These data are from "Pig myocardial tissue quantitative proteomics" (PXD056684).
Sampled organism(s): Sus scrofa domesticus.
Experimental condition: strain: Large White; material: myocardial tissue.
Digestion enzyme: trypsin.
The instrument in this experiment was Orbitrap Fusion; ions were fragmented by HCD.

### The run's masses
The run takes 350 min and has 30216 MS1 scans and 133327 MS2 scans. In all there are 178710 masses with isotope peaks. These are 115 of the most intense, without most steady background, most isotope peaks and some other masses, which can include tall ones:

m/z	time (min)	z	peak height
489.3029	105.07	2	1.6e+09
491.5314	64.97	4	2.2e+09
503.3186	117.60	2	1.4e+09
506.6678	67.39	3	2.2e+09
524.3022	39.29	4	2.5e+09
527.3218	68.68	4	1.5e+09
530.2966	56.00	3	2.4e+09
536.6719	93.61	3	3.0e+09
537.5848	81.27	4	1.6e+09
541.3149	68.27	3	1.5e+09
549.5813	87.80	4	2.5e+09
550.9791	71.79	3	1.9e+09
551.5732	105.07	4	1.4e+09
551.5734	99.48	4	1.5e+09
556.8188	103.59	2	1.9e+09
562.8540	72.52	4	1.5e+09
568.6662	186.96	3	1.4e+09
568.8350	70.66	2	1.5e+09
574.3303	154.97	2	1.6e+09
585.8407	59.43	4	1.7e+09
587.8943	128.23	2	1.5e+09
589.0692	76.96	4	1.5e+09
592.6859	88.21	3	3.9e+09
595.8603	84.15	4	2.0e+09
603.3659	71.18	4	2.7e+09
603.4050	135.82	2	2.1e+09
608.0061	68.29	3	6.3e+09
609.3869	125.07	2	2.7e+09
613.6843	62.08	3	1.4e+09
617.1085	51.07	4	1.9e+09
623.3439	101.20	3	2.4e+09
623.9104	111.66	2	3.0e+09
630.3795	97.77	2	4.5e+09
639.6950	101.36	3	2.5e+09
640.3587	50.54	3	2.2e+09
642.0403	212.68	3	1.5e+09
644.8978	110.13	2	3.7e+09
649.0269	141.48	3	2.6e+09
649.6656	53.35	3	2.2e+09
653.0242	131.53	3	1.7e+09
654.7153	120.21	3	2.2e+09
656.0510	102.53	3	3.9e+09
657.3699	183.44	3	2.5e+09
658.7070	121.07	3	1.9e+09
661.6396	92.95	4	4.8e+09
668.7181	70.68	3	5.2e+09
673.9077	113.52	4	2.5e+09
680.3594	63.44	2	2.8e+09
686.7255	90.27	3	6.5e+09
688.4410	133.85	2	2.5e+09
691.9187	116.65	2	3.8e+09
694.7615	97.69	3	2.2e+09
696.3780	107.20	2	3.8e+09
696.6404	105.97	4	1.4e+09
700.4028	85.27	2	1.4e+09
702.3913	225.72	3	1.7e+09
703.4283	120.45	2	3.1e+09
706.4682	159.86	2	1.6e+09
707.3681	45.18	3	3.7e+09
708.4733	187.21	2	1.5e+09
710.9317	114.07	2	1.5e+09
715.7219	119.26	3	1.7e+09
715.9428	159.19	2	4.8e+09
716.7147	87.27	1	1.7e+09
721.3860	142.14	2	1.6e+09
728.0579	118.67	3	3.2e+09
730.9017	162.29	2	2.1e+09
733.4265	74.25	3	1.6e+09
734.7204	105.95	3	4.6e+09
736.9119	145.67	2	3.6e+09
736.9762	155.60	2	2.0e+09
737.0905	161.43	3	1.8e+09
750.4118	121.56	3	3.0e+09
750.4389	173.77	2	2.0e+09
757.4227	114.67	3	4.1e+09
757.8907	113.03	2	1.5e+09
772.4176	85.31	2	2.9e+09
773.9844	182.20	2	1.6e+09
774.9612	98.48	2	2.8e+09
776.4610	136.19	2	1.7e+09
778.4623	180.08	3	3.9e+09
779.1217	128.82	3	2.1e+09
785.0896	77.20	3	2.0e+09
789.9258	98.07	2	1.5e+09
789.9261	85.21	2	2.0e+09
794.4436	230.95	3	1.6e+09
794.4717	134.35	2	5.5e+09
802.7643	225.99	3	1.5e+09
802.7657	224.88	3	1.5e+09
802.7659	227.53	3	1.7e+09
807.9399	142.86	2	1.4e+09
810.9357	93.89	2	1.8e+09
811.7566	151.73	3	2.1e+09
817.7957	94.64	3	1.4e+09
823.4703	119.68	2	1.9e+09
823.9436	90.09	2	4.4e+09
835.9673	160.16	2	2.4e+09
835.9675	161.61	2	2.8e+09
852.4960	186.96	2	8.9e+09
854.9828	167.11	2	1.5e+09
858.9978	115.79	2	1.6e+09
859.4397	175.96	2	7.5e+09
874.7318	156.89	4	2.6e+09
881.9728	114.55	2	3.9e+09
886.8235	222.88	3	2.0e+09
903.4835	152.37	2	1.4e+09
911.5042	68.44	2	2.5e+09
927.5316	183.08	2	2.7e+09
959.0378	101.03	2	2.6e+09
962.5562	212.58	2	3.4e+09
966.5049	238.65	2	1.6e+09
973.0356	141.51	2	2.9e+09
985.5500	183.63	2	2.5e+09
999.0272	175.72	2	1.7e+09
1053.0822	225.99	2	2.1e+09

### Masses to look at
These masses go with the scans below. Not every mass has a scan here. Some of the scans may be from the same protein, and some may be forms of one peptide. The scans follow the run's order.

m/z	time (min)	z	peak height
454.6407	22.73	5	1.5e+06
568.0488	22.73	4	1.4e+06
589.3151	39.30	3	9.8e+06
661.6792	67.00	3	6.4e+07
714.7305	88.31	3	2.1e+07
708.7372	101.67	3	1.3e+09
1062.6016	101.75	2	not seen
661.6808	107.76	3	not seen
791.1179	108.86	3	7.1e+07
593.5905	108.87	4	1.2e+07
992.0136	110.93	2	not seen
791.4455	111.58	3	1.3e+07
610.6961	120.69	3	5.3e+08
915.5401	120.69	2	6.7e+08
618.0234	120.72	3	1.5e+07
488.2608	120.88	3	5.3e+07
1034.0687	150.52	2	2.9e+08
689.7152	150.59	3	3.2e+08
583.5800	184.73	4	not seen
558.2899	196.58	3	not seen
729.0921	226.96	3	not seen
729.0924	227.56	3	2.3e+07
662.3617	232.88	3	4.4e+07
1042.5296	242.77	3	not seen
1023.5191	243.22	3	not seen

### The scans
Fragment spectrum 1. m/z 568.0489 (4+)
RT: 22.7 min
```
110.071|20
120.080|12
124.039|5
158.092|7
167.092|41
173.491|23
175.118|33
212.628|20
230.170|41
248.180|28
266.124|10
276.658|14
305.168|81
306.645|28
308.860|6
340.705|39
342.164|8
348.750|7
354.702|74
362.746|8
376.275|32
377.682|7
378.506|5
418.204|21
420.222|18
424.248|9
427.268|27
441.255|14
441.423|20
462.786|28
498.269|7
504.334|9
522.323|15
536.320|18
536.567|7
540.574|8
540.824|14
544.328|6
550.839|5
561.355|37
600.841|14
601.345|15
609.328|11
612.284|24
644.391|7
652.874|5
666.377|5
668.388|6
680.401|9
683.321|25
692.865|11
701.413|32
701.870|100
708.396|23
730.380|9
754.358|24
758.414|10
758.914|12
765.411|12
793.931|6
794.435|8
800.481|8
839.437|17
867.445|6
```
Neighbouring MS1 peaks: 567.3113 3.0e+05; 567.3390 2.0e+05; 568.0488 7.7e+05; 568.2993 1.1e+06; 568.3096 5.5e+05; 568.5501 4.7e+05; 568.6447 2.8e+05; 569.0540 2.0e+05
Peak annotations:
* 175.12 = y1 +R
* 418.20 = y3 +QD
* 612.28 = y4 +H(cam)
* 306.65 = y4++
* 683.32 = y5 +A
* 342.16 = y5++
* 754.36 = y6 +A
* 377.68 = y6++
* 867.45 = y7 +L
* 362.75 = b2++ +(tmt)-K(tmt)H
* 427.27 = b3++ +E
* 462.79 = b4++ +A
* 308.86 = b4+++
* 536.32 = b5++ +F
* 600.84 = b6++ +E
* 701.87 = b8++ +SD
* 758.41 = b9++ +L
* 793.93 = b10++ +A
* 158.09 = y1-NH3
* 692.87 = b8-H2O++
* 110.07 = H immonium
* 120.08 = F immonium
* 230.17 = whole tag
* 601.35 = b6++ iso1
* 758.91 = b9++ iso1
* 794.44 = b10++ iso1
First choice: (tmt)-K(tmt)HEAFESDLAAH(cam)QDR, probability 90%
Source protein: F-actin cross-linking protein (ACTN2, F1RHL9)

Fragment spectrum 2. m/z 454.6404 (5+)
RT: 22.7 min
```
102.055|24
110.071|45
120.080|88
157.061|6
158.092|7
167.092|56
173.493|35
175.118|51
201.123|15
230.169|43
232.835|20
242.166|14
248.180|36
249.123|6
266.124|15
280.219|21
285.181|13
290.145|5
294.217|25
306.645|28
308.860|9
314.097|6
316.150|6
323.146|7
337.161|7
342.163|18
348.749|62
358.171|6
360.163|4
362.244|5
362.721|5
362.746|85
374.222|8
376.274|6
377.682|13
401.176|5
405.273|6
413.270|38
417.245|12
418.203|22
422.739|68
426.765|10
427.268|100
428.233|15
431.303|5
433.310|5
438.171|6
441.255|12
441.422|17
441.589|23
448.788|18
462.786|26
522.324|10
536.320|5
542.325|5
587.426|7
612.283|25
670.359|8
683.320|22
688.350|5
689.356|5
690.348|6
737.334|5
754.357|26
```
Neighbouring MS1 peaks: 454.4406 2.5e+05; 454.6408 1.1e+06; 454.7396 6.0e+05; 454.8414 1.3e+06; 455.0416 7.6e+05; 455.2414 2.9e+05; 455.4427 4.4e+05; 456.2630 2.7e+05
The same neutral mass as scan 1, at another charge and at about the same time. Recurring here: that scan's y1, y3, y4, y4++, y5, y5++, y6 and y6++.
Peak annotations:
* 175.12 = y1 +R
* 290.15 = y2 +D
* 418.20 = y3 +Q
* 612.28 = y4 +H(cam)
* 306.65 = y4++
* 683.32 = y5 +A
* 342.16 = y5++
* 754.36 = y6 +A
* 377.68 = y6++
* 587.43 = b1 +(tmt)-K(tmt)
* 294.22 = b1++
* 362.75 = b2++ +H
* 242.17 = b2+++
* 427.27 = b3++ +E
* 285.18 = b3+++
* 462.79 = b4++ +A
* 308.86 = b4+++
* 536.32 = b5++ +F
* 158.09 = y1-NH3
* 401.18 = y3-NH3
* 737.33 = y6-NH3
* 266.12 = internal AH(cam)
* 316.15 = internal SDL
* 323.15 = internal H(cam)Q
* 337.16 = internal AAH(cam)
* 438.17 = internal H(cam)QD
* 102.06 = E immonium
* 110.07 = H immonium
* 120.08 = F immonium
* 230.17 = whole tag
First choice: (tmt)-K(tmt)HEAFESDLAAH(cam)QDR, probability 90%
Source protein: F-actin cross-linking protein (ACTN2, F1RHL9)

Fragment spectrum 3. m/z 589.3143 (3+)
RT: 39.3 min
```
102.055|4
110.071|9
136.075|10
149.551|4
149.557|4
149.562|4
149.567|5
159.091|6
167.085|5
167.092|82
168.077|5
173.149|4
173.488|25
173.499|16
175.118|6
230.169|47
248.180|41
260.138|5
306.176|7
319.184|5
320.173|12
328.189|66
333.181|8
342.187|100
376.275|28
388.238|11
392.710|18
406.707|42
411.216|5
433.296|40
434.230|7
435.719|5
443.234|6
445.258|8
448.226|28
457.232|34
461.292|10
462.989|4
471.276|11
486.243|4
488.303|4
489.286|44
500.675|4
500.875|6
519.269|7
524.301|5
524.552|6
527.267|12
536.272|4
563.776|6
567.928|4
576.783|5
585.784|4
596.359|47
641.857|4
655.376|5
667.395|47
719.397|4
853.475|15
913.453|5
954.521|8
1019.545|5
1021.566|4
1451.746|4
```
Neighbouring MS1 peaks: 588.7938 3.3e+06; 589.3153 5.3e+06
Peak annotations:
* 376.28 = y1 +K(tmt)
* 433.30 = y2 +G
* 596.36 = y3 +Y
* 667.40 = y4 +A
* 853.48 = y5 +W
* 954.52 = y6 +T
* 388.24 = b2 +(tmt)-AS
* 489.29 = b3 +T
* 342.19 = b4++ +H(cam)
* 406.71 = b5++ +E
* 913.45 = b6 +T
* 457.23 = b6++
* 585.78 = b8++ +WA
* 471.28 = b3-H2O
* 333.18 = b4-H2O++
* 448.23 = b6-H2O++
* 576.78 = b8-H2O++
* 461.29 = a3
* 102.06 = E immonium
* 110.07 = H immonium
* 136.08 = Y immonium
* 159.09 = W immonium
* 230.17 = whole tag
First choice: (tmt)-ASTH(cam)ETWAYGK(tmt), probability 75%
Source protein: F-actin cross-linking protein (ACTN2, F1RHL9), if the peptide is right

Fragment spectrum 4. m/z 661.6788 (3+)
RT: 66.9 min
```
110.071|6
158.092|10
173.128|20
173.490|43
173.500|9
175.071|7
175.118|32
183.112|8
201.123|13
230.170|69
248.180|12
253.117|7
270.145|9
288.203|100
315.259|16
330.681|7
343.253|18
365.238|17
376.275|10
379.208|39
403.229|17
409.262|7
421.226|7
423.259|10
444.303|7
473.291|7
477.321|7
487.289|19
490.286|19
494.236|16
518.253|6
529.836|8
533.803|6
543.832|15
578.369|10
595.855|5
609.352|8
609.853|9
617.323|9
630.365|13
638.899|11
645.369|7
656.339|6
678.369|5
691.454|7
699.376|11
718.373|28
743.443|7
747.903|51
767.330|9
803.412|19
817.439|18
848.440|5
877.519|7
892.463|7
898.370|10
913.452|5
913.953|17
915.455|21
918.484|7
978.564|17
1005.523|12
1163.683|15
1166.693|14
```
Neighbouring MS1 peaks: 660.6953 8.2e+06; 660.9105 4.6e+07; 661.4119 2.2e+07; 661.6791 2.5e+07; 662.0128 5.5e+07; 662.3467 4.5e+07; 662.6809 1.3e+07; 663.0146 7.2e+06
Peak annotations:
* 175.12 = y1 +R
* 288.20 = y2 +I
* 403.23 = y3 +D
* 518.25 = y4 +D
* 617.32 = y5 +V
* 718.37 = y6 +T
* 817.44 = y7 +V
* 918.48 = y8 +T
* 1005.52 = y9 +S
* 343.25 = b1 +(tmt)-I
* 158.09 = y1-NH3
* 315.26 = a1
* 230.17 = whole tag
First choice: (tmt)-ISSSNPYSTVTVDDIR, probability 99%
Source protein: F-actin cross-linking protein (ACTN2, F1RHL9)
Probable co-eluting peptide: (tmt)-ITGEITTK(tmt) [z=2] - y1 376.28, b2 444.30, y2 477.32, y3 578.37, b4 630.37, y4 691.45, b5 743.44, y6 877.52, y7 978.56

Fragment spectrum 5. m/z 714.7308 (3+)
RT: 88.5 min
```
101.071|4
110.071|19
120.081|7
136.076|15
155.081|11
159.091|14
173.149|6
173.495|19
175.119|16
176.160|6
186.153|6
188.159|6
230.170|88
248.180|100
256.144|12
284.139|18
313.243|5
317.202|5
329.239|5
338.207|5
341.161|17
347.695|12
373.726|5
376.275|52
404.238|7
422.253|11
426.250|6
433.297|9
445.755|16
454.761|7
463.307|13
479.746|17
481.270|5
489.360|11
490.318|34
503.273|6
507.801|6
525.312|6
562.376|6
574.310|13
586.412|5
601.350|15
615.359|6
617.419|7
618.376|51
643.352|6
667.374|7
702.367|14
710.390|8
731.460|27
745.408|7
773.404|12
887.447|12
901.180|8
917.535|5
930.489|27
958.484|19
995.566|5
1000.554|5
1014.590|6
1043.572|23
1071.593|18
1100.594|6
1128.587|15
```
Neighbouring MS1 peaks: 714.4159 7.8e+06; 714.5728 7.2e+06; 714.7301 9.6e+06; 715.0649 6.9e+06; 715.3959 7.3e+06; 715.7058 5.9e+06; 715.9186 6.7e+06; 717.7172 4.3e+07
Peak annotations:
* 376.28 = y1 +K(tmt)
* 490.32 = y2 +N
* 618.38 = y3 +Q
* 731.46 = y4 +I
* 917.54 = y5 +W
* 1014.59 = y6 +P
* 507.80 = y6++
* 503.27 = b4
* 574.31 = b5 +A
* 702.37 = b6 +Q
* 773.40 = b7 +A
* 887.45 = b8 +N
* 958.48 = b9 +A
* 479.75 = b9++
* 1128.59 = b11 +IG
* 601.35 = y3-NH3
* 404.24 = a3
* 745.41 = a7
* 930.49 = a9
* 1100.59 = a11
* 1071.59 = precursor++
* 341.16 = internal GPW
* 101.07 = Q immonium
* 120.08 = F immonium
* 159.09 = W immonium
* 230.17 = whole tag
First choice: RQFAAQANAIGPWIQNK(tmt), probability 99%
Source protein: F-actin cross-linking protein (ACTN2, F1RHL9)

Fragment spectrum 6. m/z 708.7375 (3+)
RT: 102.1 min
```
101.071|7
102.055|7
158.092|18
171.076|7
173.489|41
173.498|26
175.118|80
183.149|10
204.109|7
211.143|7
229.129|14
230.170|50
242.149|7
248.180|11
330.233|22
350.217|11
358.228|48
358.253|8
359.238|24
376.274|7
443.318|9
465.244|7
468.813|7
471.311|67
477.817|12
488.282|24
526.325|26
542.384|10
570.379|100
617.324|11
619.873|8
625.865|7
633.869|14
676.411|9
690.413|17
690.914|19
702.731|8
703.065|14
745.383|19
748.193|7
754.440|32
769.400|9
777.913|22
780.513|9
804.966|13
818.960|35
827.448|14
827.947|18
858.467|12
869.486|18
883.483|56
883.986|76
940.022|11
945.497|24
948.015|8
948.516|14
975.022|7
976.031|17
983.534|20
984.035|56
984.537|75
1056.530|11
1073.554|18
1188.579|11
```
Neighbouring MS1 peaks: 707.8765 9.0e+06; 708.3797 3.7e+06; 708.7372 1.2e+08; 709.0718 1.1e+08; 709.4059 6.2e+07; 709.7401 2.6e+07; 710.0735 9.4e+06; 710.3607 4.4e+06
Peak annotations:
* 175.12 = y1 +R
* 359.24 = y3 +LA
* 488.28 = y4 +E
* 617.32 = y5 +E
* 745.38 = y6 +Q
* 858.47 = y7 +L
* 945.50 = y8 +S
* 1073.55 = y9 +Q
* 1188.58 = y10 +D
* 777.91 = y13++ +PIR
* 827.45 = y14++ +V
* 883.99 = y15++ +L
* 358.23 = b1 +(tmt)-Q
* 471.31 = b2 +L
* 570.38 = b3 +V
* 780.51 = b5 +PI
* 468.81 = b6++ +R
* 526.33 = b7++ +D
* 633.87 = b9++ +QS
* 690.41 = b10++ +L
* 754.44 = b11++ +Q
* 818.96 = b12++ +E
* 883.48 = b13++ +E
* 940.02 = b14++ +L
* 158.09 = y1-NH3
* 229.13 = y2-NH3
* 1056.53 = y9-NH3
* 769.40 = y13-NH3++
* 330.23 = a1
* 443.32 = a2
* 542.38 = a3
* 702.73 = precursor-H2O+++
* 703.07 = precursor-NH3+++
* 183.15 = internal PI-CO
* 211.14 = internal PI
* 242.15 = internal LQ
* 101.07 = Q immonium
* 102.06 = E immonium
* 230.17 = whole tag
* 690.91 = b10++ iso1
* 827.95 = y14++ iso1
First choice: (tmt)-QLVPIRDQSLQEELAR, probability 99%
Source protein: F-actin cross-linking protein (ACTN2, F1RHL9)

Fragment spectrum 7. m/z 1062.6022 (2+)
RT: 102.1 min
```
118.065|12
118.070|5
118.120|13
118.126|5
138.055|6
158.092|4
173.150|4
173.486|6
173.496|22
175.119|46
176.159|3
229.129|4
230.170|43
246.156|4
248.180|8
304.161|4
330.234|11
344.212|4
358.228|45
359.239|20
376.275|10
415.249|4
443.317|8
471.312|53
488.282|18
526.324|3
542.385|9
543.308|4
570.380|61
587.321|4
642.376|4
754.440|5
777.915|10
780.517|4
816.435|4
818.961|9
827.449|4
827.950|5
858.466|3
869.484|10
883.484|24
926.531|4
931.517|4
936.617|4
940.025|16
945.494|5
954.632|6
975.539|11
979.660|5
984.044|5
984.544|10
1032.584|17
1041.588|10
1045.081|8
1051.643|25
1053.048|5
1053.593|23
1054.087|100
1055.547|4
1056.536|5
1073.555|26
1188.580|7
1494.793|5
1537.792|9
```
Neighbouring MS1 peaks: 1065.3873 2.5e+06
Same neutral mass as scan 6, at another charge and at about the same time. The peaks in common include that scan's y3, y4, y7, y8, y9, y10, y13++ and y14++.
Peak annotations:
* 175.12 = y1 +R
* 246.16 = y2 +A
* 359.24 = y3 +L
* 488.28 = y4 +E
* 858.47 = y7 +LQE
* 945.49 = y8 +S
* 1073.56 = y9 +Q
* 1188.58 = y10 +D
* 777.92 = y13++ +PIR
* 827.45 = y14++ +V
* 358.23 = b1 +(tmt)-Q
* 471.31 = b2 +L
* 570.38 = b3 +V
* 780.52 = b5 +PI
* 936.62 = b6 +R
* 1051.64 = b7 +D
* 754.44 = b11++
* 818.96 = b12++ +E
* 883.48 = b13++ +E
* 940.03 = b14++ +L
* 975.54 = b15++ +A
* 158.09 = y1-NH3
* 229.13 = y2-NH3
* 1055.55 = y9-H2O
* 1056.54 = y9-NH3
* 1537.79 = y13-NH3
* 931.52 = b14-NH3++
* 330.23 = a1
* 443.32 = a2
* 542.39 = a3
* 1053.59 = precursor-H2O++
* 1054.09 = precursor-NH3++
* 230.17 = whole tag
* 827.95 = y14++ iso1
First choice: (tmt)-QLVPIRDQSLQEELAR, probability 99%
Source protein: F-actin cross-linking protein (ACTN2, F1RHL9)

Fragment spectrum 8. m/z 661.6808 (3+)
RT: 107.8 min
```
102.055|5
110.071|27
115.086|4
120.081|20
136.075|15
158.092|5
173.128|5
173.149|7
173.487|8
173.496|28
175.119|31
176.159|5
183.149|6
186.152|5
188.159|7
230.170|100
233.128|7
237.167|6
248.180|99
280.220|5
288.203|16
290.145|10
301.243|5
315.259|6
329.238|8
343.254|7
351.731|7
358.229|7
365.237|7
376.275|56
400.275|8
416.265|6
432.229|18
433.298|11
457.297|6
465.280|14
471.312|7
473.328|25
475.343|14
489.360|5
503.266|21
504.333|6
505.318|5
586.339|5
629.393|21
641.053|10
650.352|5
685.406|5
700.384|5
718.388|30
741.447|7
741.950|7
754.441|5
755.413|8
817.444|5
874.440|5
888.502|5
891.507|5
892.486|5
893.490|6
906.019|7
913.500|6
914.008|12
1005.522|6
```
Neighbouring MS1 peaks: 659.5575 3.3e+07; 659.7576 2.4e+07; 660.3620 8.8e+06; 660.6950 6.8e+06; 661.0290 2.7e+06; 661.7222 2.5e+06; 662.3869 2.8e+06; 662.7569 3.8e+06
Same precursor as scan 4, but 41 min later. Shared peaks include scan 4's b1, y1, y2, y7 and y9.
Peak annotations:
* 175.12 = y1 +R
* 288.20 = y2 +I
* 817.44 = y7
* 1005.52 = y9 +ST
* 503.27 = y9++
* 343.25 = b1 +(tmt)-I
* 718.39 = b5
* 158.09 = y1-NH3
* 586.34 = b4-H2O
* 700.38 = b5-H2O
* 315.26 = a1
* 136.08 = Y immonium
* 230.17 = whole tag
First choice: (tmt)-ISSSNPYSTVTVDDIR, probability 90%
Source protein: F-actin cross-linking protein (ACTN2, F1RHL9)

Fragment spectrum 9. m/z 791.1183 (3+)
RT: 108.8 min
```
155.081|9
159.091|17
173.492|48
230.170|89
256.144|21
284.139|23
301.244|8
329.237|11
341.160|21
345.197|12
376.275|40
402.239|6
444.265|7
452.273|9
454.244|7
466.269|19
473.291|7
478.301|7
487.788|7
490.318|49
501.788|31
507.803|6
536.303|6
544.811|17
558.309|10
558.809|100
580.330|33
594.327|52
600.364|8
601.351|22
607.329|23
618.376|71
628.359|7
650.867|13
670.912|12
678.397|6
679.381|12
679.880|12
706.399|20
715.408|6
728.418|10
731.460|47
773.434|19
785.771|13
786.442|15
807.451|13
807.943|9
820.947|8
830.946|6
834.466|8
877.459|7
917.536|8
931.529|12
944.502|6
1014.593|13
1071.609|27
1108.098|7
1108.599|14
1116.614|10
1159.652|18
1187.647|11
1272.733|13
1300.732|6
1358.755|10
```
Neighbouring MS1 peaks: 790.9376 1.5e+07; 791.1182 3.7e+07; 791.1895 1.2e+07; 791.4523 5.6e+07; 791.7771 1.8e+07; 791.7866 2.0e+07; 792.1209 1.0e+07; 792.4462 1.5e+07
Relative to scan 5, this peptide measures about 229.16 Da heavier. Shared peaks include scan 5's y1, y2, y3, y4, y5, y6 and y6++. Shifted by that mass, divided by the ion's charge: scan 5's b6 to 931.53, b8 to 1116.61, b9 to 1187.65, b9++ to 594.33.
Peak annotations:
* 376.28 = y1 +K(tmt)
* 490.32 = y2 +N
* 618.38 = y3 +Q
* 731.46 = y4 +I
* 917.54 = y5 +W
* 1014.59 = y6 +P
* 507.80 = y6++
* 1071.61 = y7 +G
* 402.24 = b5++
* 931.53 = b6 +Q
* 466.27 = b6++
* 501.79 = b7++ +A
* 1116.61 = b8 +N
* 558.81 = b8++
* 1187.65 = b9 +A
* 594.33 = b9++
* 1300.73 = b10 +I
* 650.87 = b10++
* 679.38 = b11++ +G
* 820.95 = b13++ +PW
* 473.29 = y2-NH3
* 600.36 = y3-H2O
* 601.35 = y3-NH3
* 715.41 = b4-NH3
* 786.44 = b5-NH3
* 1159.65 = a9
* 1272.73 = a10
* 155.08 = internal GP
* 256.14 = internal PW-CO
* 284.14 = internal PW
* 341.16 = internal GPW
* 454.24 = internal IGPW
* 159.09 = W immonium
* 230.17 = whole tag
* 679.88 = b11++ iso1
First choice: (tmt)-RQFAAQANAIGPWIQNK(tmt), probability 99%
Source protein: F-actin cross-linking protein (ACTN2, F1RHL9)

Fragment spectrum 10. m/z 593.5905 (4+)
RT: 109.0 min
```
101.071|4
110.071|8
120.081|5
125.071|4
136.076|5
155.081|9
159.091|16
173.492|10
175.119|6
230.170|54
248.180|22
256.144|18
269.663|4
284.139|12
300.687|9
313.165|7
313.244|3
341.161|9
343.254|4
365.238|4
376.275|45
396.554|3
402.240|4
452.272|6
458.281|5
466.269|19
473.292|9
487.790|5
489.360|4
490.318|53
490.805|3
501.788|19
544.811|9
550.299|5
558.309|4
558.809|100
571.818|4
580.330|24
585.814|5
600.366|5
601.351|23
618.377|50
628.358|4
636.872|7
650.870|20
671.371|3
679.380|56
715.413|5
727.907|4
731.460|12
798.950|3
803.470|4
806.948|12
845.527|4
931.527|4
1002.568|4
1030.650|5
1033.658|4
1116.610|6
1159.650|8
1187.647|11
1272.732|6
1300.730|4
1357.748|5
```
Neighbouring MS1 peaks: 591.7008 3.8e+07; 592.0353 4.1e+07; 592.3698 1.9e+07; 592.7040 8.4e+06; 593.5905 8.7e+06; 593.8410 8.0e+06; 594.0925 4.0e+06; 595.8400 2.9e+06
The same neutral mass as scan 9, in a different charge state and at about the same time. Shared peaks include scan 9's b9, b10, b10++, b11++, y1, y2, y3 and y4.
Peak annotations:
* 376.28 = y1 +K(tmt)
* 490.32 = y2 +N
* 618.38 = y3 +Q
* 731.46 = y4 +I
* 803.47 = b5
* 402.24 = b5++
* 931.53 = b6 +Q
* 466.27 = b6++
* 1002.57 = b7 +A
* 501.79 = b7++
* 1116.61 = b8 +N
* 558.81 = b8++
* 1187.65 = b9 +A
* 1300.73 = b10 +I
* 650.87 = b10++
* 1357.75 = b11 +G
* 679.38 = b11++
* 727.91 = b12++ +P
* 473.29 = y2-NH3
* 600.37 = y3-H2O
* 601.35 = y3-NH3
* 715.41 = b4-NH3
* 550.30 = b8-NH3++
* 585.81 = b9-NH3++
* 1159.65 = a9
* 1272.73 = a10
* 155.08 = internal GP
* 256.14 = internal PW-CO
* 284.14 = internal PW
* 341.16 = internal GPW
* 101.07 = Q immonium
* 120.08 = F immonium
* 159.09 = W immonium
* 230.17 = whole tag
First choice: (tmt)-RQFAAQANAIGPWIQNK(tmt), probability 99%
Source protein: F-actin cross-linking protein (ACTN2, F1RHL9)

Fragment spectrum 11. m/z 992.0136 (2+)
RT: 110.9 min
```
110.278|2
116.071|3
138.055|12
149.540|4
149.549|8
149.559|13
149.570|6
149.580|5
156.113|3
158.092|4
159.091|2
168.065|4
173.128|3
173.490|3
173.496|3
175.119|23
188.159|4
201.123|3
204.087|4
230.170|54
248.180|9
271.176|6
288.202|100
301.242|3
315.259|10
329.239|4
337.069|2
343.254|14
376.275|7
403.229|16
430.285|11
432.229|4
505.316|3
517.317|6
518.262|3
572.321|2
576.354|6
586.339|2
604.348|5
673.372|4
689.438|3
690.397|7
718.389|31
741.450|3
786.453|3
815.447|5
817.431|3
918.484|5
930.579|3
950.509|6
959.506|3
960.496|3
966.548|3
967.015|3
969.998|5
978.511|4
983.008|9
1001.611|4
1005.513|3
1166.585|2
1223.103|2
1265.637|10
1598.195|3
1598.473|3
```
The same neutral mass as scan 4, at another charge, but 44 min later. The peaks in common include that scan's b1, y1, y2, y3, y4, y7, y8 and y9.
Peak annotations:
* 175.12 = y1 +R
* 288.20 = y2 +I
* 403.23 = y3 +D
* 518.26 = y4 +D
* 817.43 = y7 +VTV
* 918.48 = y8 +T
* 1005.51 = y9 +S
* 343.25 = b1 +(tmt)-I
* 430.29 = b2 +S
* 517.32 = b3 +S
* 604.35 = b4 +S
* 718.39 = b5 +N
* 815.45 = b6 +P
* 978.51 = b7 +Y
* 1166.59 = b9 +ST
* 158.09 = y1-NH3
* 271.18 = y2-NH3
* 586.34 = b4-H2O
* 960.50 = b7-H2O
* 315.26 = a1
* 576.35 = a4
* 690.40 = a5
* 950.51 = a7
* 983.01 = precursor-H2O++
* 173.13 = internal TV-CO
* 201.12 = internal TV
* 230.17 = whole tag
First choice: (tmt)-ISSSNPYSTVTVDDIR, probability 99%
Source protein: F-actin cross-linking protein (ACTN2, F1RHL9)

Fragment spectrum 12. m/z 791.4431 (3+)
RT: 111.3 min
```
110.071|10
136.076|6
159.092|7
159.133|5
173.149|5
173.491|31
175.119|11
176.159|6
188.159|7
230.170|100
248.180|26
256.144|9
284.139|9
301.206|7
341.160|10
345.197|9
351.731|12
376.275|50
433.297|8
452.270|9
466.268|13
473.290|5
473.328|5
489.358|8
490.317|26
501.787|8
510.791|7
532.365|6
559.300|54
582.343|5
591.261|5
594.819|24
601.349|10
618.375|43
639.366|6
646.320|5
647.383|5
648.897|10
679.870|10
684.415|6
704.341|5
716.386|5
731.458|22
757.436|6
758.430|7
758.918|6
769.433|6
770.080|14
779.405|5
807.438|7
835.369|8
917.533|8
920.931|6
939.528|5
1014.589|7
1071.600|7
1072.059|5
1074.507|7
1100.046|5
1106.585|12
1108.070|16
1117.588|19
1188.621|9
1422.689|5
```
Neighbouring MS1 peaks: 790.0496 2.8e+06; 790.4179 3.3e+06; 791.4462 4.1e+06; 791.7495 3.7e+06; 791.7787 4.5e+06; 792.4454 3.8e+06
Compared with scan 9, the neutral mass is about 0.97 Da heavier. Shared peaks include scan 9's b6++, b7++, y1, y2, y3, y4, y5 and y6. Shifted by that mass, divided by the ion's charge: scan 9's b8 to 1117.59, b8++ to 559.30, b9 to 1188.62, b9++ to 594.82, b11++ to 679.87.
Peak annotations:
* 376.28 = y1 +K(tmt)
* 490.32 = y2 +N
* 618.38 = y3 +Q
* 731.46 = y4 +I
* 917.53 = y5 +W
* 1014.59 = y6 +P
* 466.27 = b6++
* 501.79 = b7++ +A
* 1117.59 = b8 +N(deam)
* 559.30 = b8++
* 1188.62 = b9 +A
* 594.82 = b9++
* 679.87 = b11++ +IG
* 473.29 = y2-NH3
* 601.35 = y3-NH3
* 256.14 = internal PW-CO
* 284.14 = internal PW
* 341.16 = internal GPW
* 159.09 = W immonium
* 230.17 = whole tag
First choice: (tmt)-RQFAAQAN(deam)AIGPWIQNK(tmt), probability 99%
Source protein: F-actin cross-linking protein (ACTN2, F1RHL9)

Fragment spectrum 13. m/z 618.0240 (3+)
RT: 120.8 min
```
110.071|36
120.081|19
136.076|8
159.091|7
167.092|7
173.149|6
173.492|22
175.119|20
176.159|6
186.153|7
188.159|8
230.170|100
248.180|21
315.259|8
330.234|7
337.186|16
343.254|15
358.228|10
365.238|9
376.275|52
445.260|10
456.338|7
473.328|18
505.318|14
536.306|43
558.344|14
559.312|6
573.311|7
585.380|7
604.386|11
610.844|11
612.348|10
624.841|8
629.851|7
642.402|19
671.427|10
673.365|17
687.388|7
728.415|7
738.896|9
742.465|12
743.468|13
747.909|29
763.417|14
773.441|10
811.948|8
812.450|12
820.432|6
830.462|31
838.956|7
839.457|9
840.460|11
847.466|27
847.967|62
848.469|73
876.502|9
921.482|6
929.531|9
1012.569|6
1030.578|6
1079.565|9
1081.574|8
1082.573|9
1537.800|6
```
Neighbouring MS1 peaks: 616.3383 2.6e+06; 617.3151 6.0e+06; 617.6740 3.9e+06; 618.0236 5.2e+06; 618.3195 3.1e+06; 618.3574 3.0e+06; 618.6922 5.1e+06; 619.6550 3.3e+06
Peak annotations:
* 376.28 = y1 +K(tmt)
* 505.32 = y2 +E
* 604.39 = y3 +V
* 358.23 = b1 +(tmt)-Q
* 445.26 = b2 +S
* 558.34 = b3 +I
* 671.43 = b4 +L
* 742.47 = b5 +A
* 330.23 = a1
* 612.35 = precursor-NH3+++
* 230.17 = whole tag
First choice: (tmt)-QSILAIQNEVEK(tmt) with a sodium ion in place of a proton (+21.982 Da); the site is not settled, probability 90%
Source protein: F-actin cross-linking protein (ACTN2, F1RHL9)

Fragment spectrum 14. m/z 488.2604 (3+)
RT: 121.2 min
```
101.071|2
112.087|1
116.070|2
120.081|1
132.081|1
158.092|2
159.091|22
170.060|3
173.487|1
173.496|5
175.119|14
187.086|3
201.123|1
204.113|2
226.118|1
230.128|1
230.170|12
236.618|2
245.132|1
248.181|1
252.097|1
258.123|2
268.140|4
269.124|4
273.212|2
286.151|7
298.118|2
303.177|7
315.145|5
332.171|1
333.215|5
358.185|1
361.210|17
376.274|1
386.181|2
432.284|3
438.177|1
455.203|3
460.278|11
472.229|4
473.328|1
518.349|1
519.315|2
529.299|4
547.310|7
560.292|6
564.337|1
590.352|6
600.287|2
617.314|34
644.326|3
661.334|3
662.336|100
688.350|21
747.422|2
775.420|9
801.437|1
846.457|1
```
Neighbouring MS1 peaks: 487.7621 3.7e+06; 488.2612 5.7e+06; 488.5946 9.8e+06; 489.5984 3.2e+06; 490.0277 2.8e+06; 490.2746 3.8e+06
Peak annotations:
* 175.12 = y1 +R
* 303.18 = y2 +Q
* 245.13 = y3++ +W
* 560.29 = y4 +A
* 617.31 = y5 +G
* 688.35 = y6 +A
* 801.44 = y7 +I
* 361.21 = b1 +(tmt)-M
* 460.28 = b2 +V
* 547.31 = b3 +S
* 662.34 = b4 +D
* 775.42 = b5 +I
* 846.46 = b6 +A
* 158.09 = y1-NH3
* 286.15 = y2-NH3
* 472.23 = y3-NH3
* 236.62 = y3-NH3++
* 600.29 = y5-NH3
* 529.30 = b3-H2O
* 644.33 = b4-H2O
* 333.22 = a1
* 432.28 = a2
* 519.32 = a3
* 747.42 = a5
* 230.13 = internal AW-CO
* 258.12 = internal AW
* 315.15 = internal WQ
* 386.18 = internal AWQ
* 101.07 = Q immonium
* 112.09 = R-NH3 immonium
* 159.09 = W immonium
* 230.17 = whole tag
First choice: (tmt)-MVSDIAGAWQR, probability 99%
Source protein: F-actin cross-linking protein (ACTN2, F1RHL9)

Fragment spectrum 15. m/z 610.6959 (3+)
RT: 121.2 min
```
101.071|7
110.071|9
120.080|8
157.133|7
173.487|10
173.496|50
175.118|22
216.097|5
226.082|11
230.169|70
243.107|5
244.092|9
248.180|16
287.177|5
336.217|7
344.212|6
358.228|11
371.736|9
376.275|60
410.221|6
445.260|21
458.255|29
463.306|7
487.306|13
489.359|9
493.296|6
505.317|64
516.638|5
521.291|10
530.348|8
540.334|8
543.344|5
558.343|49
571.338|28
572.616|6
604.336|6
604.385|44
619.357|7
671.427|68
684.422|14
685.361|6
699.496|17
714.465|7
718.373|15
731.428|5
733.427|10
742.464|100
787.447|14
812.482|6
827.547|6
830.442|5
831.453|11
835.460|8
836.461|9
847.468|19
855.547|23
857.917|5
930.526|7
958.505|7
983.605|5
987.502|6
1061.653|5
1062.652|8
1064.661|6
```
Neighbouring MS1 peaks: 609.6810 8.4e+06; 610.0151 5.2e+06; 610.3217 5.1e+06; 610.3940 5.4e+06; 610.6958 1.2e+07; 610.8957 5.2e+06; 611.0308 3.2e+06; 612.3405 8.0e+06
Compared with scan 13, this peptide measures about 21.98 Da lighter. The peaks in common include scan 13's b1, b2, b3, b4, b5, y1, y2 and y3.
Peak annotations:
* 376.28 = y1 +K(tmt)
* 505.32 = y2 +E
* 604.39 = y3 +V
* 733.43 = y4 +E
* 847.47 = y5 +N
* 358.23 = b1 +(tmt)-Q
* 445.26 = b2 +S
* 558.34 = b3 +I
* 671.43 = b4 +L
* 742.46 = b5 +A
* 855.55 = b6 +I
* 983.61 = b7 +Q
* 487.31 = y2-H2O
* 830.44 = y5-NH3
* 958.51 = y6-NH3
* 540.33 = b3-H2O
* 530.35 = a3
* 714.47 = a5
* 216.10 = internal NE-CO
* 226.08 = internal NE-H2O
* 243.11 = internal QN
* 244.09 = internal NE
* 101.07 = Q immonium
* 230.17 = whole tag
First choice: (tmt)-QSILAIQNEVEK(tmt), probability 99%
Source protein: F-actin cross-linking protein (ACTN2, F1RHL9)

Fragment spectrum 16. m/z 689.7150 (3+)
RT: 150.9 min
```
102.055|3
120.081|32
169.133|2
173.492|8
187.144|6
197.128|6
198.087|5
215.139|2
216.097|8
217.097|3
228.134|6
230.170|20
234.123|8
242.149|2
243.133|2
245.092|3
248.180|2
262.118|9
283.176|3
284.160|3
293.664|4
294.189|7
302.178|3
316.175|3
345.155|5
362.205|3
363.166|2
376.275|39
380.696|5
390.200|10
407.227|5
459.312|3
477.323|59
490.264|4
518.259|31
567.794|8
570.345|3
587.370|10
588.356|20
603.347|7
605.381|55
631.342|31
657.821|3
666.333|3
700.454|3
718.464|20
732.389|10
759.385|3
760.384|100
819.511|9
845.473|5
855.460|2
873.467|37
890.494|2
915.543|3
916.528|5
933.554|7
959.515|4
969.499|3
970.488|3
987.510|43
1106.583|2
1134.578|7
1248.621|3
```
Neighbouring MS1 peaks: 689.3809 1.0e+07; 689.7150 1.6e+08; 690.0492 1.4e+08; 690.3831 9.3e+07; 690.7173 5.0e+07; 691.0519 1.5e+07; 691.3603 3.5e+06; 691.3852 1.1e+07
Peak annotations:
* 376.28 = y1 +K(tmt)
* 477.32 = y2 +T
* 605.38 = y3 +Q
* 718.46 = y4 +L
* 819.51 = y5 +T
* 933.55 = y6 +N
* 390.20 = b1 +(tmt)-C(cam)
* 518.26 = b2 +Q
* 631.34 = b3 +L
* 760.38 = b4 +E
* 873.47 = b5 +I
* 987.51 = b6 +N
* 1134.58 = b7 +F
* 1248.62 = b8 +N
* 459.31 = y2-H2O
* 587.37 = y3-H2O
* 588.36 = y3-NH3
* 294.19 = y3-H2O++
* 700.45 = y4-H2O
* 915.54 = y6-H2O
* 916.53 = y6-NH3
* 855.46 = b5-H2O
* 969.50 = b6-H2O
* 970.49 = b6-NH3
* 362.21 = a1
* 490.26 = a2
* 603.35 = a3
* 732.39 = a4
* 845.47 = a5
* 959.52 = a6
* 1106.58 = a7
* 187.14 = internal TL-CO
* 197.13 = internal TL-H2O
* 198.09 = internal NT-H2O
* 215.14 = internal TL
* 216.10 = internal NT
* 228.13 = internal IN
* 234.12 = internal NF-CO
* 242.15 = internal QL
* 243.13 = internal LE
* 262.12 = internal NF
* 345.16 = internal FNT-H2O
* 363.17 = internal FNT
* 102.06 = E immonium
* 120.08 = F immonium
* 230.17 = whole tag
First choice: (tmt)-C(cam)QLEINFNTLQTK(tmt), probability 99%
Source protein: F-actin cross-linking protein (ACTN2, F1RHL9)

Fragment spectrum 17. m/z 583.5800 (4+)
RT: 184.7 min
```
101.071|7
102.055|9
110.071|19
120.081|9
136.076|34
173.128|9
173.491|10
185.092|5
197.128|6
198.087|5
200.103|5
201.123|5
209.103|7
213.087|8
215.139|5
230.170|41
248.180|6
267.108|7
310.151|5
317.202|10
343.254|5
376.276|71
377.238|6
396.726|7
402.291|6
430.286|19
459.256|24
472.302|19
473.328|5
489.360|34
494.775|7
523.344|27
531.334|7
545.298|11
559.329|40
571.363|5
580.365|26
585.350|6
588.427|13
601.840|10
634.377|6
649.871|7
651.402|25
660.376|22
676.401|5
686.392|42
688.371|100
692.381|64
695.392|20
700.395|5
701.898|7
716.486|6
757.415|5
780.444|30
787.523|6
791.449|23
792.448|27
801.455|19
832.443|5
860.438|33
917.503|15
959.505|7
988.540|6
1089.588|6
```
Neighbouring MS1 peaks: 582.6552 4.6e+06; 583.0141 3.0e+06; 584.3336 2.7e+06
Peak annotations:
* 376.28 = y1 +K(tmt)
* 523.34 = y2 +F
* 651.40 = y3 +Q
* 780.44 = y4 +E
* 917.50 = y5 +H
* 459.26 = y5++
* 988.54 = y6 +A
* 494.78 = y6++
* 1089.59 = y7 +T
* 545.30 = y7++
* 601.84 = y8++ +I
* 701.90 = y10++ +SL
* 317.20 = b1 +(tmt)-S
* 430.29 = b2 +I
* 559.33 = b3 +E
* 688.37 = b4 +E
* 801.46 = b5 +I
* 634.38 = y3-NH3
* 649.87 = y9-NH3++
* 757.42 = y11-NH3++
* 832.44 = b13-NH3++
* 402.29 = a2
* 531.33 = a3
* 660.38 = a4
* 173.13 = internal SL-CO
* 197.13 = internal IT-H2O
* 201.12 = internal SL
* 209.10 = internal AH
* 215.14 = internal IT
* 267.11 = internal HE
* 310.15 = internal TAH
* 101.07 = Q immonium
* 102.06 = E immonium
* 110.07 = H immonium
* 120.08 = F immonium
* 230.17 = whole tag
First choice: (tmt)-SIEEIQSLITAHEQFK(tmt), probability 99%
Source protein: F-actin cross-linking protein (ACTN2, F1RHL9)

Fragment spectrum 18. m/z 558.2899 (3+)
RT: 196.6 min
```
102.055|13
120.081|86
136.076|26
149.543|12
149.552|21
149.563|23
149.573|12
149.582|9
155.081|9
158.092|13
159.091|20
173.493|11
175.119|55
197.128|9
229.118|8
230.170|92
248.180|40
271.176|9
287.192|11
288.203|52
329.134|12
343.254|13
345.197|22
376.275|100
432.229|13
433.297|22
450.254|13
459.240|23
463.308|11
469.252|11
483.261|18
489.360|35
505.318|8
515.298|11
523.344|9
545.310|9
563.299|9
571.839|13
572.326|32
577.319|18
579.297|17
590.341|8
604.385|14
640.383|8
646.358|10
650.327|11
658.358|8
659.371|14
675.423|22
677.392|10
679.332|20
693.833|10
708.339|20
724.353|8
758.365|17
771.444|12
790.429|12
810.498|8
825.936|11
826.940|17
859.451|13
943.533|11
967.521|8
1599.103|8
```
Peak annotations:
* 175.12 = y1 +R
* 288.20 = y2 +I
* 483.26 = y7++
* 693.83 = y10++ +YEE
* 287.19 = b1 +(tmt)-G
* 450.25 = b2 +Y
* 579.30 = b3 +E
* 708.34 = b4 +E
* 158.09 = y1-NH3
* 271.18 = y2-NH3
* 102.06 = E immonium
* 136.08 = Y immonium
* 159.09 = W immonium
* 230.17 = whole tag
First choice: (tmt)-GYEEWLLNEIR, carrying a sodium ion in place of a proton (+21.982 Da) at an undetermined site, probability 90%
Source protein: F-actin cross-linking protein (ACTN2, F1RHL9)

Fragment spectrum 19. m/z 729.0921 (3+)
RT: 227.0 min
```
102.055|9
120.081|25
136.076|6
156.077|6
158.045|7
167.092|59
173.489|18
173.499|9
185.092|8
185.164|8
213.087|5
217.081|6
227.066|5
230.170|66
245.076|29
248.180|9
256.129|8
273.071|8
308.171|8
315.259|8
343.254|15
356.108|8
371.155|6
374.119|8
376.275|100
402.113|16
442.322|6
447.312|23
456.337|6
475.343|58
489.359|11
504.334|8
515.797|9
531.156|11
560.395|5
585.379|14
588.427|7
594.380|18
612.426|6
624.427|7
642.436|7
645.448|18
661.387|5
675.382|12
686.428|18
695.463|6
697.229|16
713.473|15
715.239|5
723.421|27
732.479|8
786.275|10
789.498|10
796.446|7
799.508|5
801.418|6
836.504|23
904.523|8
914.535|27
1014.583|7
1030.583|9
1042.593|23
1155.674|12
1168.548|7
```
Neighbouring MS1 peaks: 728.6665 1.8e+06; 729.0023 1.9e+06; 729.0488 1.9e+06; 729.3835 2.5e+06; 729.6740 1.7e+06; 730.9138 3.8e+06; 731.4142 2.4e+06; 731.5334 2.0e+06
Peak annotations:
* 376.28 = y1 +K(tmt)
* 447.31 = y2 +A
* 594.38 = y3 +F
* 723.42 = y4 +E
* 836.50 = y5 +L
* 1030.58 = y6 +H(cam)
* 515.80 = y6++
* 343.25 = b1 +(tmt)-L
* 456.34 = b2 +L
* 585.38 = b3 +E
* 686.43 = b4 +T
* 799.51 = b5 +I
* 914.54 = b6 +D
* 1042.59 = b7 +Q
* 1155.67 = b8 +L
* 675.38 = b9++ +H(cam)
* 796.45 = b11++ +LE
* 315.26 = a1
* 308.17 = internal LH(cam)
* 102.06 = E immonium
* 120.08 = F immonium
* 230.17 = whole tag
First choice: (tmt)-LLETIDQLH(cam)LEFAK(tmt), probability 90%
Source protein: F-actin cross-linking protein (ACTN2, F1RHL9)

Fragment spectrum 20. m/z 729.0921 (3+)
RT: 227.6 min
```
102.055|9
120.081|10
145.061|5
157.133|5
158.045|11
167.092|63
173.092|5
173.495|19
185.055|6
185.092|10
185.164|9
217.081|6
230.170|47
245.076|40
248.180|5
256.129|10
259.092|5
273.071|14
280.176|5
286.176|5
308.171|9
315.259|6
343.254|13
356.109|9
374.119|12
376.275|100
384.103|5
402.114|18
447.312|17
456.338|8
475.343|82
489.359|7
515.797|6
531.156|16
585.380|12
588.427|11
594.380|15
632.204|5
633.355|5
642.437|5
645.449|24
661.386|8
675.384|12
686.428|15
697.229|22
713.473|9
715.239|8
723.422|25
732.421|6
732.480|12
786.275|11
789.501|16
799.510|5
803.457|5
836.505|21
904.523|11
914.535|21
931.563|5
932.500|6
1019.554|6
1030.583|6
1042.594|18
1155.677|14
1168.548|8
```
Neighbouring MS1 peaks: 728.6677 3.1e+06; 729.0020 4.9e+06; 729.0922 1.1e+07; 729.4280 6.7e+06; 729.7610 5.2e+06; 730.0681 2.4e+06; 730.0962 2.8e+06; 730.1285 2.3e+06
The same precursor as scan 19. Shared peaks include scan 19's b9++, y1, y2, y3, y4, y5, y6 and y6++.
Peak annotations:
* 376.28 = y1 +K(tmt)
* 447.31 = y2 +A
* 594.38 = y3 +F
* 723.42 = y4 +E
* 836.51 = y5 +L
* 1030.58 = y6 +H(cam)
* 515.80 = y6++
* 343.25 = b1 +(tmt)-L
* 456.34 = b2 +L
* 585.38 = b3 +E
* 686.43 = b4 +T
* 799.51 = b5 +I
* 914.54 = b6 +D
* 1042.59 = b7 +Q
* 1155.68 = b8 +L
* 675.38 = b9++ +H(cam)
* 315.26 = a1
* 102.06 = E immonium
* 120.08 = F immonium
* 230.17 = whole tag
First choice: (tmt)-LLETIDQLH(cam)LEFAK(tmt), probability 90%
Source protein: F-actin cross-linking protein (ACTN2, F1RHL9)

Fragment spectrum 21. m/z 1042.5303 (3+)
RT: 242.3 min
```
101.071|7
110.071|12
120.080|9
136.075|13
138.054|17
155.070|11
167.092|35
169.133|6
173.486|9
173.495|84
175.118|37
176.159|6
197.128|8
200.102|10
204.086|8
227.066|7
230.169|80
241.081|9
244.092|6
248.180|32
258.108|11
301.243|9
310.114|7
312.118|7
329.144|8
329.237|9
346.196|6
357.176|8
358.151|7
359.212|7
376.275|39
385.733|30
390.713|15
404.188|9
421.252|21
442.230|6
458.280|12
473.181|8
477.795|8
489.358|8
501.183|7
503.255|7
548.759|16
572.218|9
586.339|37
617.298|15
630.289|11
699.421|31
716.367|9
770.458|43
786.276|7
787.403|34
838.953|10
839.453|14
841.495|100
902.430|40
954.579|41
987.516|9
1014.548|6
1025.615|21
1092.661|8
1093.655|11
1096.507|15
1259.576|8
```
Peak annotations:
* 175.12 = y1 +R
* 404.19 = y3 +ND
* 503.26 = y4 +V
* 617.30 = y5 +N
* 716.37 = y6 +V
* 787.40 = y7 +A
* 902.43 = y8 +D
* 1096.51 = y9 +H(cam)
* 548.76 = y9++
* 1259.58 = y10 +Y
* 630.29 = y10++
* 329.24 = b1 +(tmt)-V
* 458.28 = b2 +E
* 586.34 = b3 +Q
* 699.42 = b4 +I
* 770.46 = b5 +A
* 841.50 = b6 +A
* 954.58 = b7 +I
* 1025.62 = b8 +A
* 301.24 = a1
* 200.10 = internal AQ
* 244.09 = internal NE
* 258.11 = internal EQ
* 310.11 = internal H(cam)D
* 329.14 = internal AQE
* 357.18 = internal ELN
* 358.15 = internal YH(cam)
* 442.23 = internal EQIA
* 101.07 = Q immonium
* 110.07 = H immonium
* 136.08 = Y immonium
* 230.17 = whole tag
First choice: (tmt)-VEQIAAIAQELNELDYH(cam)DAVNVNDR, probability 90%
Source protein: F-actin cross-linking protein (ACTN2, F1RHL9)

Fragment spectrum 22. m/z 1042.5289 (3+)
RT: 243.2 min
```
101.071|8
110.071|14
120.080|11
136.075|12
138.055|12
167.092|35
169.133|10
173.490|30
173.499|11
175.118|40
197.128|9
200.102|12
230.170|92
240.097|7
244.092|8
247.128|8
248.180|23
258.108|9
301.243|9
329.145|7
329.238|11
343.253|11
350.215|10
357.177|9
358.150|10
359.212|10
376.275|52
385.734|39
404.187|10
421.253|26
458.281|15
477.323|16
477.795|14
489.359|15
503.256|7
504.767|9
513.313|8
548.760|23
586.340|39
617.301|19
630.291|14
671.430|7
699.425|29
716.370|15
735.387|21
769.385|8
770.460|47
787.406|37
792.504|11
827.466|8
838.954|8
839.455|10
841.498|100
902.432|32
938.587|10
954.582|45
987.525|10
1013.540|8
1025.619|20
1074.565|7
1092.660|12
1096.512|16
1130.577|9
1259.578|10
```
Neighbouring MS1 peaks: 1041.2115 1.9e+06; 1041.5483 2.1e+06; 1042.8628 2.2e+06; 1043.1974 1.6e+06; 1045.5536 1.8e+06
Same precursor as scan 21. Recurring here: scan 21's y5, y6, y7, y8, y9, y9++, y10 and y10++.
Peak annotations:
* 175.12 = y1 +R
* 404.19 = y3 +ND
* 503.26 = y4 +V
* 617.30 = y5 +N
* 716.37 = y6 +V
* 787.41 = y7 +A
* 902.43 = y8 +D
* 1096.51 = y9 +H(cam)
* 548.76 = y9++
* 1259.58 = y10 +Y
* 630.29 = y10++
* 329.24 = b1 +(tmt)-V
* 458.28 = b2 +E
* 586.34 = b3 +Q
* 699.43 = b4 +I
* 770.46 = b5 +A
* 841.50 = b6 +A
* 954.58 = b7 +I
* 1025.62 = b8 +A
* 301.24 = a1
* 671.43 = a4
* 200.10 = internal AQ
* 240.10 = internal EQ-H2O
* 244.09 = internal NE
* 258.11 = internal EQ
* 329.15 = internal AQE
* 357.18 = internal ELN
* 358.15 = internal YH(cam)
* 101.07 = Q immonium
* 110.07 = H immonium
* 136.08 = Y immonium
* 230.17 = whole tag
First choice: (tmt)-VEQIAAIAQELNELDYH(cam)DAVNVNDR, probability 90%
Source protein: F-actin cross-linking protein (ACTN2, F1RHL9)

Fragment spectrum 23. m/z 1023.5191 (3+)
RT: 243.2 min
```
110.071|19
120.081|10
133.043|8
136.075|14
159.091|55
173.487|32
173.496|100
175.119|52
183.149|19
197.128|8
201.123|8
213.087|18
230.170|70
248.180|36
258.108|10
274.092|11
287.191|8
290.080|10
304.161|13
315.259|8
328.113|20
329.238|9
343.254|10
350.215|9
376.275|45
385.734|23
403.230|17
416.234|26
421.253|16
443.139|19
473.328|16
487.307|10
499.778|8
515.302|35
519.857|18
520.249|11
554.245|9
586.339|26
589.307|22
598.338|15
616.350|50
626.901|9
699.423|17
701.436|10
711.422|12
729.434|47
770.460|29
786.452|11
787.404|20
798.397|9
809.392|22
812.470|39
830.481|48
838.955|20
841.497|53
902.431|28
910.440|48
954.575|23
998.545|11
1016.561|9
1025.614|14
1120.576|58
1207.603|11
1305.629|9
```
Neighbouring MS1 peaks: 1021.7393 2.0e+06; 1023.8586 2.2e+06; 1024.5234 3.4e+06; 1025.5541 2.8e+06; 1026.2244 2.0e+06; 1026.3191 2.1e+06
Compared with scan 22, the neutral mass is about 57.03 Da lighter. The peaks in common include scan 22's b4, b5, b6, b7, b8, y1, y7 and y8. Moved by the same mass, divided by the ion's charge: that scan's y9++ to 520.25.
Peak annotations:
* 175.12 = y1 +R
* 787.40 = y7
* 902.43 = y8 +D
* 520.25 = y9++ +H
* 329.24 = b1 +(tmt)-V
* 586.34 = b3 +EQ
* 699.42 = b4 +I
* 770.46 = b5 +A
* 841.50 = b6 +A
* 954.58 = b7 +I
* 1025.61 = b8 +A
* 110.07 = H immonium
* 136.08 = Y immonium
* 230.17 = whole tag
First choice: (tmt)-VEQIAAIAQELNELDYHDAVNVNDR, probability 90%
Source protein: F-actin cross-linking protein (ACTN2, F1RHL9)
Probable co-eluting peptide: (tmt)-DAVTLTWC(cam)EPDDDGGSPITGYWVER [z=3] - y2 304.16, y3 403.23, b2 416.23, b3 515.30, y4 589.31, b4 616.35, b5 729.43, y6 809.39, b6 830.48, y7 910.44, b7 1016.56, y9 1120.58, y10 1207.60, b9 1305.63

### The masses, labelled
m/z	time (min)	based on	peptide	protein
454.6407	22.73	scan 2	(tmt)-K(tmt)HEAFESDLAAH(cam)QDR	ACTN2
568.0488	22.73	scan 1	(tmt)-K(tmt)HEAFESDLAAH(cam)QDR	ACTN2
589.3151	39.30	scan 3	(tmt)-ASTH(cam)ETWAYGK(tmt) (uncertain)	ACTN2, if the peptide is right
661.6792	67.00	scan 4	(tmt)-ISSSNPYSTVTVDDIR	ACTN2
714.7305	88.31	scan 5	RQFAAQANAIGPWIQNK(tmt)	ACTN2
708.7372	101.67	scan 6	(tmt)-QLVPIRDQSLQEELAR	ACTN2
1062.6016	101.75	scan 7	(tmt)-QLVPIRDQSLQEELAR	ACTN2
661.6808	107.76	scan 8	(tmt)-ISSSNPYSTVTVDDIR	ACTN2
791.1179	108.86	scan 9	(tmt)-RQFAAQANAIGPWIQNK(tmt)	ACTN2
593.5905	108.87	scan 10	(tmt)-RQFAAQANAIGPWIQNK(tmt)	ACTN2
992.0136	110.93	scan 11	(tmt)-ISSSNPYSTVTVDDIR	ACTN2
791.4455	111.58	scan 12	(tmt)-RQFAAQAN(deam)AIGPWIQNK(tmt)	ACTN2
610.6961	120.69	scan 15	(tmt)-QSILAIQNEVEK(tmt)	ACTN2
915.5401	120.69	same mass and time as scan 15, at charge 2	(tmt)-QSILAIQNEVEK(tmt)	ACTN2
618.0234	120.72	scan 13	(tmt)-QSILAIQNEVEK(tmt) and a sodium ion in place of a proton (+21.982 Da), position not fixed by the fragments	ACTN2
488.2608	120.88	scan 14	(tmt)-MVSDIAGAWQR	ACTN2
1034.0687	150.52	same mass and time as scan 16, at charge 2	(tmt)-C(cam)QLEINFNTLQTK(tmt)	ACTN2
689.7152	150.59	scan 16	(tmt)-C(cam)QLEINFNTLQTK(tmt)	ACTN2
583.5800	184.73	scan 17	(tmt)-SIEEIQSLITAHEQFK(tmt)	ACTN2
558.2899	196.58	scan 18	(tmt)-GYEEWLLNEIR and a sodium ion in place of a proton (+21.982 Da), position not fixed by the fragments	ACTN2
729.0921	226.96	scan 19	(tmt)-LLETIDQLH(cam)LEFAK(tmt)	ACTN2
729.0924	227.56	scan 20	(tmt)-LLETIDQLH(cam)LEFAK(tmt)	ACTN2
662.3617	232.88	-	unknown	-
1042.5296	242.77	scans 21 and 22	(tmt)-VEQIAAIAQELNELDYH(cam)DAVNVNDR	ACTN2
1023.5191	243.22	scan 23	(tmt)-VEQIAAIAQELNELDYHDAVNVNDR	ACTN2

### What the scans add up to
- Scans 1, 2, 4, 5, 6, 7, 8, 9, 10, 11, 12, 13, 14, 15, 16, 17, 18, 19, 20, 21, 22 and 23: 11 peptides of F-actin cross-linking protein (ACTN2, F1RHL9). These scans cover residues 339-351, 367-377, 384-394, 443-482, 510-523, 547-562, 573-584, 593-608, 616-631 and 640-656 of its 894 residues. Scan 3 may belong here too.